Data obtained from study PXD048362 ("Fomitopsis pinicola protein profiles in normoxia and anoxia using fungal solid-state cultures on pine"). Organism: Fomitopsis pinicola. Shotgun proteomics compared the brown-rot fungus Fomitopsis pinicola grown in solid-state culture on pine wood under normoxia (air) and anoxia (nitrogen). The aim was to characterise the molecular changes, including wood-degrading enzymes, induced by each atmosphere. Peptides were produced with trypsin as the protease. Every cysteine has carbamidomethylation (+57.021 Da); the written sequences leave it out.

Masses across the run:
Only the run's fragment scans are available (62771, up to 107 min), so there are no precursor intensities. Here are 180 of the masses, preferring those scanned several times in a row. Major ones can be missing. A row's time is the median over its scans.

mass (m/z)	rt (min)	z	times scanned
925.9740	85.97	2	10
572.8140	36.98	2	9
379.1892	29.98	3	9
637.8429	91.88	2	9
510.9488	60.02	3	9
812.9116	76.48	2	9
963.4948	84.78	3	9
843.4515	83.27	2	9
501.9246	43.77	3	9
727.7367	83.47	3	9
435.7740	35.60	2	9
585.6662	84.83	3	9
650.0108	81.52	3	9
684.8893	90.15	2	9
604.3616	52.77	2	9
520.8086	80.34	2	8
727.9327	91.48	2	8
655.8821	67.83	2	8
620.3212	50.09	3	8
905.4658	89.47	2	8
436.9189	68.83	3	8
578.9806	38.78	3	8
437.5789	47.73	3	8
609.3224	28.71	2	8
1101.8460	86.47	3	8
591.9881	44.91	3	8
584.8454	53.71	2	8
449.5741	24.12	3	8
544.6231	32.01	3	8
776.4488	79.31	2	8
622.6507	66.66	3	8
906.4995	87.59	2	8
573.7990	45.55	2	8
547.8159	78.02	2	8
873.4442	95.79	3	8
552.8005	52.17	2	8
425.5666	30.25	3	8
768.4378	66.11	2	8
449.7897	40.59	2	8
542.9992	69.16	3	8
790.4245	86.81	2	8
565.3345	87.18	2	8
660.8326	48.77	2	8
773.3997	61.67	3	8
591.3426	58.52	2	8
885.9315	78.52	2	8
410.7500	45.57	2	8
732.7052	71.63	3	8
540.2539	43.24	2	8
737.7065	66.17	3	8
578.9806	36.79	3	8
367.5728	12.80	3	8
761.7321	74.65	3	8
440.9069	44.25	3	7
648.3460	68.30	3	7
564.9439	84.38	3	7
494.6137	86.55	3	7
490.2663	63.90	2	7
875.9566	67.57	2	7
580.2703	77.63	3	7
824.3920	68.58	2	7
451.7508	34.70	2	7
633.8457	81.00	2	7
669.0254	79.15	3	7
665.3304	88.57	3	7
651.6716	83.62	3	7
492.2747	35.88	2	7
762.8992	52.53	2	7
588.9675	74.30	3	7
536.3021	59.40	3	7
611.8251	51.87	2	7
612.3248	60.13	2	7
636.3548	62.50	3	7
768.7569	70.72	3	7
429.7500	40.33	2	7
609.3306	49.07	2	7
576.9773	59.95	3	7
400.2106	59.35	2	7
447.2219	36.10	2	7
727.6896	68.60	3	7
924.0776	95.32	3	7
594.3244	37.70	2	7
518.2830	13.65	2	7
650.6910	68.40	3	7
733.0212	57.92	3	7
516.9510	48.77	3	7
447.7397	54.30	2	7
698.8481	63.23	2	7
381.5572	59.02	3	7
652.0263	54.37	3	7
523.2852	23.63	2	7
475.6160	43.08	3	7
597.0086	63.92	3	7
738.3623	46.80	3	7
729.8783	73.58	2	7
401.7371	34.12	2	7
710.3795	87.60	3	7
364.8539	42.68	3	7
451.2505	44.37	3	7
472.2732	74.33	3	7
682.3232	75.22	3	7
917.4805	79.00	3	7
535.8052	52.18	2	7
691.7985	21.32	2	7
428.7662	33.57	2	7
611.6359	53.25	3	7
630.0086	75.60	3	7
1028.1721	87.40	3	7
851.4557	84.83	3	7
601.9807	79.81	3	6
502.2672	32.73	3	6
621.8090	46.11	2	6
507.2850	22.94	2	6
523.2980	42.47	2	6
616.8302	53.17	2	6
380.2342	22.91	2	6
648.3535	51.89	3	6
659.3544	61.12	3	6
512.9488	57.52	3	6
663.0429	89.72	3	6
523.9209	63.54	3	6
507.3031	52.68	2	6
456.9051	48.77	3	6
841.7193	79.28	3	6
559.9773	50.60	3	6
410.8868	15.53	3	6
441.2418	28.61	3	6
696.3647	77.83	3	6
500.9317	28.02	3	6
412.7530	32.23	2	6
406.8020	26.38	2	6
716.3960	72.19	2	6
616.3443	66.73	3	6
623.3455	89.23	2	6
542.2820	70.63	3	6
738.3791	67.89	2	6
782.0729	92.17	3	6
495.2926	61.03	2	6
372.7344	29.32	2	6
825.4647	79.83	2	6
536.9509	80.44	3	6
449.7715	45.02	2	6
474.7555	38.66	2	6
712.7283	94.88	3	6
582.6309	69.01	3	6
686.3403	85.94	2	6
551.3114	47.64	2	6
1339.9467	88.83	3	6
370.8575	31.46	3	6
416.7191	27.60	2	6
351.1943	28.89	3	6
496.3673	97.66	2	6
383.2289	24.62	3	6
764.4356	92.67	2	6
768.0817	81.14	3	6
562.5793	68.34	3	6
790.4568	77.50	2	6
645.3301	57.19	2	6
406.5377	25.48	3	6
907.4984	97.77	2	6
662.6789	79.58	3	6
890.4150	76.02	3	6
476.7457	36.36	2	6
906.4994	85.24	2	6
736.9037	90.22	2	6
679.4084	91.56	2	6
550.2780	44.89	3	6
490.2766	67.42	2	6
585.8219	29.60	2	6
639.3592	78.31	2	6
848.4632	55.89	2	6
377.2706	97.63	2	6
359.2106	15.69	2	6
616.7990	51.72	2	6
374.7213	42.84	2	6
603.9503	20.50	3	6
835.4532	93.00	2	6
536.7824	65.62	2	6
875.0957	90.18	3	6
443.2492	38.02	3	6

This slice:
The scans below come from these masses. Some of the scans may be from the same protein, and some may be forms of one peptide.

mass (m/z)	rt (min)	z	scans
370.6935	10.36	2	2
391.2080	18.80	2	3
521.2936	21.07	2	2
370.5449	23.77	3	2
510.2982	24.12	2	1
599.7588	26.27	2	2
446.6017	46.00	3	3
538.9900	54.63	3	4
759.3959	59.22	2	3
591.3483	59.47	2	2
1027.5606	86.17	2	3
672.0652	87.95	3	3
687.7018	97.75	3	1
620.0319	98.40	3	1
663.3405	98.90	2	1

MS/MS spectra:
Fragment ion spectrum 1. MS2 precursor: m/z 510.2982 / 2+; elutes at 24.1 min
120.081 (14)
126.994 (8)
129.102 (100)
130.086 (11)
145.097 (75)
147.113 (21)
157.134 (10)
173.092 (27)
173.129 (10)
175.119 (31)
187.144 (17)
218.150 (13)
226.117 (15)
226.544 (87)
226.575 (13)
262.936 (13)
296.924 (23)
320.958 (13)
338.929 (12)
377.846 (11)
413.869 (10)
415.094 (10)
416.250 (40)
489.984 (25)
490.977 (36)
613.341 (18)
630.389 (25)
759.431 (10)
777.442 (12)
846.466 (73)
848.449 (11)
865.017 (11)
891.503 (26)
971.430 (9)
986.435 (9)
Proposed sequence: KNFTLPTAK [99%]
Fragment ions: 147.11 (y1 +K); 218.15 (y2 +A); 416.25 (y4 +PT); 630.39 (y6 +TL); 777.44 (y7 +F); 891.50 (y8 +N); 129.10 (y1-H2O); 130.09 (y1-NH3); 759.43 (y7-H2O); 226.12 (b2-NH3); 120.08 (imm. F)

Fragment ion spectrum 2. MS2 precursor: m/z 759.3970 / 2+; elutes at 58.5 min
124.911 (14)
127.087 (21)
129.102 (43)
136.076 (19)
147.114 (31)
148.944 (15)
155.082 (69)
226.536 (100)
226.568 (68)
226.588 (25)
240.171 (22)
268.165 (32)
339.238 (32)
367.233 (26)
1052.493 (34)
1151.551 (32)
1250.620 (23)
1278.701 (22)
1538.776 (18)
Proposed sequence: GPLVVYNEDN[Deamidated]GIVK [70%]; or GPLVVYN[Deamidated]EDNGIVK [15%]
The peaks do not settle the modification site.
Fragment ions (top candidate): 147.11 (y1 +K); 1052.49 (y9); 1151.55 (y10 +V); 1250.62 (y11 +V); 155.08 (b2 +GP); 268.17 (b3 +L); 367.23 (b4 +V); 129.10 (y1-H2O); 127.09 (a2); 240.17 (a3); 339.24 (a4); 136.08 (imm. Y)

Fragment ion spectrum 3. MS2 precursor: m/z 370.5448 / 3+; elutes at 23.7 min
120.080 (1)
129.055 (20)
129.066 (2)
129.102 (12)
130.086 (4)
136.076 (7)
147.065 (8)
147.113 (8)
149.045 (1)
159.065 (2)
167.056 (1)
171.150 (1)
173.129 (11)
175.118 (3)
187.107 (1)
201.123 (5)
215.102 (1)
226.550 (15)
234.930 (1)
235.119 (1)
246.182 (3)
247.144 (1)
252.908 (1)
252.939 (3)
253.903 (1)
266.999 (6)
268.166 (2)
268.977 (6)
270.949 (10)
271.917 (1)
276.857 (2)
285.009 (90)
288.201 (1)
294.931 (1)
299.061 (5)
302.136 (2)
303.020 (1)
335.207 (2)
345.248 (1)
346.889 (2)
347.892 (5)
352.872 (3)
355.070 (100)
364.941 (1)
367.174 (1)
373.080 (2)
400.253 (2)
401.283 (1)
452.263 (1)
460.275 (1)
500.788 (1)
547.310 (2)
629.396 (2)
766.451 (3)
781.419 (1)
Proposed sequence: SLKAYSDVVK [90%]
Fragment ions: 147.11 (y1 +K); 246.18 (y2 +V); 345.25 (y3 +V); 173.13 (y3++); 460.28 (y4 +D); 547.31 (y5 +S); 781.42 (y7 +AY); 201.12 (b2 +SL); 400.25 (b4 +KA); 129.10 (y1-H2O); 130.09 (y1-NH3); 136.08 (imm. Y)

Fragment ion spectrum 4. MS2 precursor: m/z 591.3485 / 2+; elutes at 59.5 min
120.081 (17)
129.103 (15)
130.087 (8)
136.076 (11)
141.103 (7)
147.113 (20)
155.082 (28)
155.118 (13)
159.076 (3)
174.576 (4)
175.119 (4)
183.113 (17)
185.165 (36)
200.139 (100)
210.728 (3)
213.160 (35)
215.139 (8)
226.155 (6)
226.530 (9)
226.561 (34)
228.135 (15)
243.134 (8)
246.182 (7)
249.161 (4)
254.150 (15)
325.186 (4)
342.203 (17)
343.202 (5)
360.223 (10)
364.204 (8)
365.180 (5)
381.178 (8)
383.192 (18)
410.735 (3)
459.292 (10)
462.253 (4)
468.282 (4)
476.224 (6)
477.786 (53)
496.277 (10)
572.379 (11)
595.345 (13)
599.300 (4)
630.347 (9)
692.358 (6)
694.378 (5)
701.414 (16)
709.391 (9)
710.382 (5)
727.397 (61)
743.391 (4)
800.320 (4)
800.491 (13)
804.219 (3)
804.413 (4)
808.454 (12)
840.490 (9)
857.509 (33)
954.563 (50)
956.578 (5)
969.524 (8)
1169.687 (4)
Proposed sequence: NLPGVEIVNVK [99%]
Fragment ions: 147.11 (y1 +K); 246.18 (y2 +V); 360.22 (y3 +N); 459.29 (y4 +V); 572.38 (y5 +I); 701.41 (y6 +E); 800.49 (y7 +V); 857.51 (y8 +G); 954.56 (y9 +P); 477.79 (y9++); 228.14 (b2 +NL); 325.19 (b3 +P); 129.10 (y1-H2O); 130.09 (y1-NH3); 343.20 (y3-NH3); 342.20 (y6-H2O++); 840.49 (y8-NH3); 364.20 (b4-H2O); 365.18 (b4-NH3); 200.14 (a2); 155.08 (int(PG)); 215.14 (int(EI-CO)); 243.13 (int(EI)); 254.15 (int(PGV)); 383.19 (int(PGVE)); 496.28 (int(PGVEI)); 595.35 (int(PGVEIV))
Likely co-fragmented peptide: VLELPPADLSK (2+, m/z 591.34): 213.16 (b2); 462.25 (y4); 630.35 (y6); 727.40 (y7); 969.52 (y9)

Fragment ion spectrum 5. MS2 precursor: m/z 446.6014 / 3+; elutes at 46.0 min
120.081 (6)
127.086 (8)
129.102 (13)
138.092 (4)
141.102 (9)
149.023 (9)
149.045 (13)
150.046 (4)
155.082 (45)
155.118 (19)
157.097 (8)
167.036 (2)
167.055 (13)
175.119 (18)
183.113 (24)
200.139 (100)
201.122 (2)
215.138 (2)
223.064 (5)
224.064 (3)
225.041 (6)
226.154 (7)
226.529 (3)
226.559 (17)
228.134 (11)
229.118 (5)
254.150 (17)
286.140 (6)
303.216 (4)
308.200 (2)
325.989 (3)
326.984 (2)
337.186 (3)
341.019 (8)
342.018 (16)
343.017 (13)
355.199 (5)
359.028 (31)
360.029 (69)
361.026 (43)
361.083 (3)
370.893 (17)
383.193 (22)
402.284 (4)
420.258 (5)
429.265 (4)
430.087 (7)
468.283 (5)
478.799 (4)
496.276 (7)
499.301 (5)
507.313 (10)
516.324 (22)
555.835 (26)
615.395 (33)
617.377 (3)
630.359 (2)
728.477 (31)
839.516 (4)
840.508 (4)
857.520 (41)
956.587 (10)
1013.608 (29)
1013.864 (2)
Relative to scan 4, the neutral mass is about 156.10 Da heavier. Recurring here: that scan's b2. Moved by the same mass: scan 4's y1 to 303.22 (y2 here), y2 to 402.28 (y3 here), y3 to 516.32 (y4 here), y4 to 615.40 (y5 here), y5 to 728.48 (y6 here).
Proposed sequence: NLPGVEIVNVKR [99%]
Fragment ions: 175.12 (y1 +R); 303.22 (y2 +K); 402.28 (y3 +V); 516.32 (y4 +N); 615.40 (y5 +V); 308.20 (y5++); 728.48 (y6 +I); 857.52 (y7 +E); 429.27 (y7++); 956.59 (y8 +V); 478.80 (y8++); 1013.61 (y9 +G); 507.31 (y9++); 555.84 (y10++ +P); 370.89 (y10+++); 228.13 (b2 +NL); 499.30 (y4-NH3); 839.52 (y7-H2O); 420.26 (y7-H2O++); 200.14 (a2); 127.09 (int(PG-CO)); 129.10 (int(GV-CO)); 155.08 (int(PG)); 157.10 (int(GV)); 201.12 (int(VE-CO)); 229.12 (int(VE)); 254.15 (int(PGV)); 286.14 (int(GVE)); 383.19 (int(PGVE)); 496.28 (int(PGVEI))

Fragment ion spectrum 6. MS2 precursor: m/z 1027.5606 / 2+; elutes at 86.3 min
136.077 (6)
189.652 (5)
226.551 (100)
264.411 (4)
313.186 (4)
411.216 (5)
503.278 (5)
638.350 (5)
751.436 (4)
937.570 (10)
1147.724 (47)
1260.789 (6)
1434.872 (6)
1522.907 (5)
Proposed sequence: STSGEASSSLPLPAVLTAPIR [60%]
Fragment ions: 937.57 (y9); 1147.72 (y11 +PL); 1260.79 (y12 +L); 1434.87 (y14 +SS)

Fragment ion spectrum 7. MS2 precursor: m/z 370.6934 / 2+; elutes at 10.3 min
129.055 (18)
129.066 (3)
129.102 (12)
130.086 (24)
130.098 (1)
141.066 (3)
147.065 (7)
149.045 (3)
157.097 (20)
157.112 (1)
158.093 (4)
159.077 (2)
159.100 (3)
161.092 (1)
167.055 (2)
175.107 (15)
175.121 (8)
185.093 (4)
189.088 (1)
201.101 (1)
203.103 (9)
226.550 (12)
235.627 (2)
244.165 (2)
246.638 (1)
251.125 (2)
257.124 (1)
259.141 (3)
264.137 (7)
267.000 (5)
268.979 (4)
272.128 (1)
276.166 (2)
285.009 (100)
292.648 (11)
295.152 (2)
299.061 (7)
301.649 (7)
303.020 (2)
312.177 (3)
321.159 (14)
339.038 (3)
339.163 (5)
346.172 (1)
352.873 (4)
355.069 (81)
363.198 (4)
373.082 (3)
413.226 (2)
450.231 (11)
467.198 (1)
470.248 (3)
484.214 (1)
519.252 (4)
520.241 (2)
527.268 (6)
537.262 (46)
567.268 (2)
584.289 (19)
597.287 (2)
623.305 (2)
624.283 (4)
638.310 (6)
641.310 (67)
Proposed sequence: VGGGGTHR [99%]
Fragment ions: 175.12 (y1 +R); 312.18 (y2 +H); 413.23 (y3 +T); 470.25 (y4 +G); 235.63 (y4++); 527.27 (y5 +G); 264.14 (y5++); 584.29 (y6 +G); 292.65 (y6++); 641.31 (y7 +G); 321.16 (y7++); 157.10 (b2 +VG); 158.09 (y1-NH3); 295.15 (y2-NH3); 567.27 (y6-NH3); 623.31 (y7-H2O); 624.28 (y7-NH3); 129.10 (a2)
Likely co-fragmented peptide: TTSSSTR (2+, m/z 370.18): 203.10 (b2); 276.17 (y2); 363.20 (y3); 450.23 (y4); 537.26 (y5); 638.31 (y6)

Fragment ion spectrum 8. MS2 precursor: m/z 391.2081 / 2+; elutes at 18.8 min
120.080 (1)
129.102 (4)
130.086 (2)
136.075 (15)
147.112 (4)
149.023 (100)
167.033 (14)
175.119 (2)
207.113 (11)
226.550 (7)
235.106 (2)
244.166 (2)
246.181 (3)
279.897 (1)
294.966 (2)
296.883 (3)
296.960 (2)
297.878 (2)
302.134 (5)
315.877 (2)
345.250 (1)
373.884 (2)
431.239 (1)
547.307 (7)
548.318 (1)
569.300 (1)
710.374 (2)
Against scan 3, this peptide measures about 328.21 Da lighter. Recurring here: scan 3's y1, y2, y3 and y5.
Proposed sequence: AYSDVVK [99%]
Fragment ions: 147.11 (y1 +K); 246.18 (y2 +V); 345.25 (y3 +V); 547.31 (y5 +SD); 710.37 (y6 +Y); 235.11 (b2 +AY); 129.10 (y1-H2O); 130.09 (y1-NH3); 207.11 (a2); 302.13 (int(SDV)); 136.08 (imm. Y)

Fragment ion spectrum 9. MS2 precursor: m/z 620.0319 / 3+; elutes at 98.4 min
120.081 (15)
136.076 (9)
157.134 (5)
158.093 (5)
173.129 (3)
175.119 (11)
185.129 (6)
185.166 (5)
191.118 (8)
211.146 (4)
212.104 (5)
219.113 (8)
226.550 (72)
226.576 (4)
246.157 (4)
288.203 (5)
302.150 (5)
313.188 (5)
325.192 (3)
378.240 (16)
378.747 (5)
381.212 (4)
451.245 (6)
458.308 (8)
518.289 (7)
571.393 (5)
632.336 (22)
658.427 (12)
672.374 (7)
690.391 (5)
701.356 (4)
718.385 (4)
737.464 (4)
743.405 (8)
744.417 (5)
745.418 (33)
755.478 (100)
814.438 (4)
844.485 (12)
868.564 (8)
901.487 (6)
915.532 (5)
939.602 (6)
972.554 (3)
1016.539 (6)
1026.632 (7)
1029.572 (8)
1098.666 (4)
Proposed sequence: FATVSALAASALPSLVLAR [99%]
Fragment ions: 175.12 (y1 +R); 246.16 (y2 +A); 458.31 (y4 +VL); 571.39 (y5 +L); 658.43 (y6 +S); 755.48 (y7 +P); 378.24 (y7++); 868.56 (y8 +L); 939.60 (y9 +A); 1026.63 (y10 +S); 219.11 (b2 +FA); 690.39 (b7); 158.09 (y1-NH3); 737.46 (y7-H2O); 302.15 (b3-H2O); 672.37 (b7-H2O); 743.41 (b8-H2O); 814.44 (b9-H2O); 901.49 (b10-H2O); 191.12 (a2); 157.13 (int(AL-CO)); 185.13 (int(AL)); 211.15 (int(LP)); 120.08 (imm. F)

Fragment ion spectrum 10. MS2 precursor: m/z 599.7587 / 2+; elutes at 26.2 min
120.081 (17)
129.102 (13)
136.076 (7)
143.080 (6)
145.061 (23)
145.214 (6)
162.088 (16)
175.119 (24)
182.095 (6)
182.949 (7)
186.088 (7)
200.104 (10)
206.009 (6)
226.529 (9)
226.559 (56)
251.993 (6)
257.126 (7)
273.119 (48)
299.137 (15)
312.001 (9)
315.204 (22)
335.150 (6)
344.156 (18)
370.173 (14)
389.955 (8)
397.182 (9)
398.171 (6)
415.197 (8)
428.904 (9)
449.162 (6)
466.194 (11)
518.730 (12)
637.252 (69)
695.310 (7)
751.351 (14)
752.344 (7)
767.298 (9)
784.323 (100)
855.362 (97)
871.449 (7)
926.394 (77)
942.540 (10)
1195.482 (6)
Proposed sequence: SGQAAFGNMCR [99%]
Fragment ions: 175.12 (y1 +R); 335.15 (y2 +C); 466.19 (y3 +M); 637.25 (y5 +GN); 784.32 (y6 +F); 855.36 (y7 +A); 926.39 (y8 +A); 145.06 (b2 +SG); 273.12 (b3 +Q); 344.16 (b4 +A); 415.20 (b5 +A); 449.16 (y3-NH3); 767.30 (y6-NH3); 397.18 (b5-H2O); 398.17 (b5-NH3); 186.09 (int(GQ)); 200.10 (int(QA)); 257.13 (int(GQA)); 120.08 (imm. F)

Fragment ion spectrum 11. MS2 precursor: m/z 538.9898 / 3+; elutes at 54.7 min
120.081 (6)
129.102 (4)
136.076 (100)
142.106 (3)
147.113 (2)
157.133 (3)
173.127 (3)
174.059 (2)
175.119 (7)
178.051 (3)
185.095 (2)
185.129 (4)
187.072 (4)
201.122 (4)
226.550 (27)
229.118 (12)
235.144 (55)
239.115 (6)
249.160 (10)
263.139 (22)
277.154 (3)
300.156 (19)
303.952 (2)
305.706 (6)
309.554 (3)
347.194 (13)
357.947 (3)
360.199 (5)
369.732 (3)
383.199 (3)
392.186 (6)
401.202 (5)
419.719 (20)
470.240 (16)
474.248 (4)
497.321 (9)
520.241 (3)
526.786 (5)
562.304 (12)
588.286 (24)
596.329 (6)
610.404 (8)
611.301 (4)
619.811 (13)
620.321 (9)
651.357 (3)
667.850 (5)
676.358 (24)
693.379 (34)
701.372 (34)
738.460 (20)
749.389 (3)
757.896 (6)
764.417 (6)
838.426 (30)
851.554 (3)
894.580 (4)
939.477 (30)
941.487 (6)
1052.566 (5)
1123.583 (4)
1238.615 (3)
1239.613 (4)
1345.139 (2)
Proposed sequence: RLNLLQLAPGGHLGR [99%]
Fragment ions: 175.12 (y1 +R); 596.33 (y6); 693.38 (y7 +P); 347.19 (y7++); 764.42 (y8 +A); 497.32 (b4); 249.16 (b4++); 610.40 (b5 +L); 305.71 (b5++); 738.46 (b6 +Q); 369.73 (b6++); 851.55 (b7 +L); 676.36 (y7-NH3)
Likely co-fragmented peptide: VYLDALTHLNNGQR (3+, m/z 538.62): 263.14 (b2); 360.20 (y3); 588.29 (y5); 701.37 (y6); 838.43 (y7); 939.48 (y8); 1052.57 (y9)

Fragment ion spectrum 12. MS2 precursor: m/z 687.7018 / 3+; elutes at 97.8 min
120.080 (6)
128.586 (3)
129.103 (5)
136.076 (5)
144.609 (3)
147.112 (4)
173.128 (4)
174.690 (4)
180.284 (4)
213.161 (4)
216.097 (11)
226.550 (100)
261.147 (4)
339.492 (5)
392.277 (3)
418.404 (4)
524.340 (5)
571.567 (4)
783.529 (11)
Proposed sequence: unknown

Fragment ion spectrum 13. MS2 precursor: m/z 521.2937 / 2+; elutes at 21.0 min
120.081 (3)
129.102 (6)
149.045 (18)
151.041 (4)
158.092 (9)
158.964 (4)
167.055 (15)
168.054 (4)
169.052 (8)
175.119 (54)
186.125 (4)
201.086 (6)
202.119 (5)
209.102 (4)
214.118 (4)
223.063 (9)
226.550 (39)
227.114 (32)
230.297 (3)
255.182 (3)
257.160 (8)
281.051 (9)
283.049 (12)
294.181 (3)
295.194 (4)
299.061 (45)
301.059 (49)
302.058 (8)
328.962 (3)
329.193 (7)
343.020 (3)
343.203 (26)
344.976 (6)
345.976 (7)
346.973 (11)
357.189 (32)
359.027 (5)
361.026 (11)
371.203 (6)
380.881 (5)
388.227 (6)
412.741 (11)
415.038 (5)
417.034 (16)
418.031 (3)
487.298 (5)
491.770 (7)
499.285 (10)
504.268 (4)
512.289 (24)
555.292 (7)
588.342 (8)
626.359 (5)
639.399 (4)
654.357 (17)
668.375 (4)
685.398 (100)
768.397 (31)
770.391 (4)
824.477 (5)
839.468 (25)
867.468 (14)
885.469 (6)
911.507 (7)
Proposed sequence: [Acetyl]-ASRPTVNVR [99%]
Fragment ions: 175.12 (y1 +R); 388.23 (y3 +NV); 487.30 (y4 +V); 588.34 (y5 +T); 685.40 (y6 +P); 343.20 (y6++); 201.09 (b2 +[Acetyl]-AS); 357.19 (b3 +R); 555.29 (b5 +PT); 654.36 (b6 +V); 768.40 (b7 +N); 867.47 (b8 +V); 158.09 (y1-NH3); 257.16 (y2-NH3); 371.20 (y3-NH3); 668.38 (y6-NH3); 824.48 (y7-NH3); 412.74 (y7-NH3++); 911.51 (y8-NH3); 329.19 (a3); 626.36 (a6); 839.47 (a8); 512.29 (prec-H2O++); 186.13 (int(VN-CO)); 214.12 (int(VN))

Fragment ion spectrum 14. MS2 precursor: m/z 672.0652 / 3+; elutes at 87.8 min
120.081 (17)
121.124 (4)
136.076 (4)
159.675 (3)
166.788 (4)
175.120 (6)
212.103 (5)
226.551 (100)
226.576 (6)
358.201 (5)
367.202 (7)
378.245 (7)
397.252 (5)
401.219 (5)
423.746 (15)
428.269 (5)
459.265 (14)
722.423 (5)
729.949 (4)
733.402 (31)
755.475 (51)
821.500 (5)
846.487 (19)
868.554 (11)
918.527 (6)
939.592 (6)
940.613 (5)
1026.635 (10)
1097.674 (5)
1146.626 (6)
Compared with scan 9, this peptide measures about 156.10 Da heavier. Shared peaks include scan 9's y1, y7, y7++, y8, y9 and y10. Moved by the same mass: that scan's b7 to 846.49 (b8 here).
Proposed sequence: RFATVSALAASALPSLVLAR [90%]
Fragment ions: 175.12 (y1 +R); 755.48 (y7); 378.25 (y7++); 868.55 (y8 +L); 939.59 (y9 +A); 1026.64 (y10 +S); 1097.67 (y11 +A); 733.40 (b7); 367.20 (b7++); 846.49 (b8 +L); 423.75 (b8++); 459.27 (b9++ +A); 1146.63 (b12 +ASA); 358.20 (b7-H2O++); 120.08 (imm. F)

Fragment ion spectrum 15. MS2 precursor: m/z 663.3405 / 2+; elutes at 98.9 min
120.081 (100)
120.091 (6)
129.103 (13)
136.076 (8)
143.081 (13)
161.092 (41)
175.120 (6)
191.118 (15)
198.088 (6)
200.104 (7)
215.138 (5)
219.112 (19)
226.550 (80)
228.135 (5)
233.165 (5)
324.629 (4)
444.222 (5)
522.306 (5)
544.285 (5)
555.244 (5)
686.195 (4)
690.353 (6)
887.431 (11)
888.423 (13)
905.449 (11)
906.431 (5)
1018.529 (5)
Proposed sequence: AAGETFLNTLFAA [99%]
Fragment ions: 161.09 (y2 +AA); 143.08 (b2 +AA); 200.10 (b3 +G); 690.35 (b7); 905.45 (b9 +NT); 1018.53 (b10 +L); 887.43 (b9-H2O); 888.42 (b9-NH3); 191.12 (int(FA-CO)); 219.11 (int(FA)); 228.14 (int(LN)); 120.08 (imm. F)

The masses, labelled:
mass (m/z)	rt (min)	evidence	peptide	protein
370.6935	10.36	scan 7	VGGGGTHR	Large ribosomal subunit protein uL4 C-terminal domain-containing protein (S8EEW2)
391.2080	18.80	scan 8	AYSDVVK	Large ribosomal subunit protein uL4 C-terminal domain-containing protein (S8EEW2)
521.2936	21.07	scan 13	[Acetyl]-ASRPTVNVR	Large ribosomal subunit protein uL4 C-terminal domain-containing protein (S8EEW2)
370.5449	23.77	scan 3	SLKAYSDVVK	Large ribosomal subunit protein uL4 C-terminal domain-containing protein (S8EEW2)
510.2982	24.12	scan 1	KNFTLPTAK	Large ribosomal subunit protein uL4 C-terminal domain-containing protein (S8EEW2)
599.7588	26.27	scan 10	SGQAAFGNMCR	Large ribosomal subunit protein uL4 C-terminal domain-containing protein (S8EEW2)
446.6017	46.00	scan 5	NLPGVEIVNVKR	Large ribosomal subunit protein uL4 C-terminal domain-containing protein (S8EEW2)
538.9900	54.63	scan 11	RLNLLQLAPGGHLGR	Large ribosomal subunit protein uL4 C-terminal domain-containing protein (S8EEW2)
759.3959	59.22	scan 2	GPLVVYNEDN[Deamidated]GIVK (site uncertain)	Large ribosomal subunit protein uL4 C-terminal domain-containing protein (S8EEW2)
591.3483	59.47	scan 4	NLPGVEIVNVK	Large ribosomal subunit protein uL4 C-terminal domain-containing protein (S8EEW2)
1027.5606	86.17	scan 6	STSGEASSSLPLPAVLTAPIR (uncertain)	Large ribosomal subunit protein uL4 C-terminal domain-containing protein (S8EEW2), if the peptide is right
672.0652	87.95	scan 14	RFATVSALAASALPSLVLAR	Large ribosomal subunit protein uL4 C-terminal domain-containing protein (S8EEW2)
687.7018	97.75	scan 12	unlabelled	-
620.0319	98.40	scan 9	FATVSALAASALPSLVLAR	Large ribosomal subunit protein uL4 C-terminal domain-containing protein (S8EEW2)
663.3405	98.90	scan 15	AAGETFLNTLFAA	Large ribosomal subunit protein uL4 C-terminal domain-containing protein (S8EEW2)

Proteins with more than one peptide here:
- Scans 1, 2, 3, 4, 5, 7, 8, 9, 10, 11, 13, 14 and 15: 13 peptides of Large ribosomal subunit protein uL4 C-terminal domain-containing protein (FOMPIDRAFT_1023167, S8EEW2, Fomitopsis schrenkii). These scans cover residues 2-10, 77-95, 119-138, 171-180, 204-217, 221-246, 273-281 and 360-372 of its 372 residues. Scan 6 may belong here too.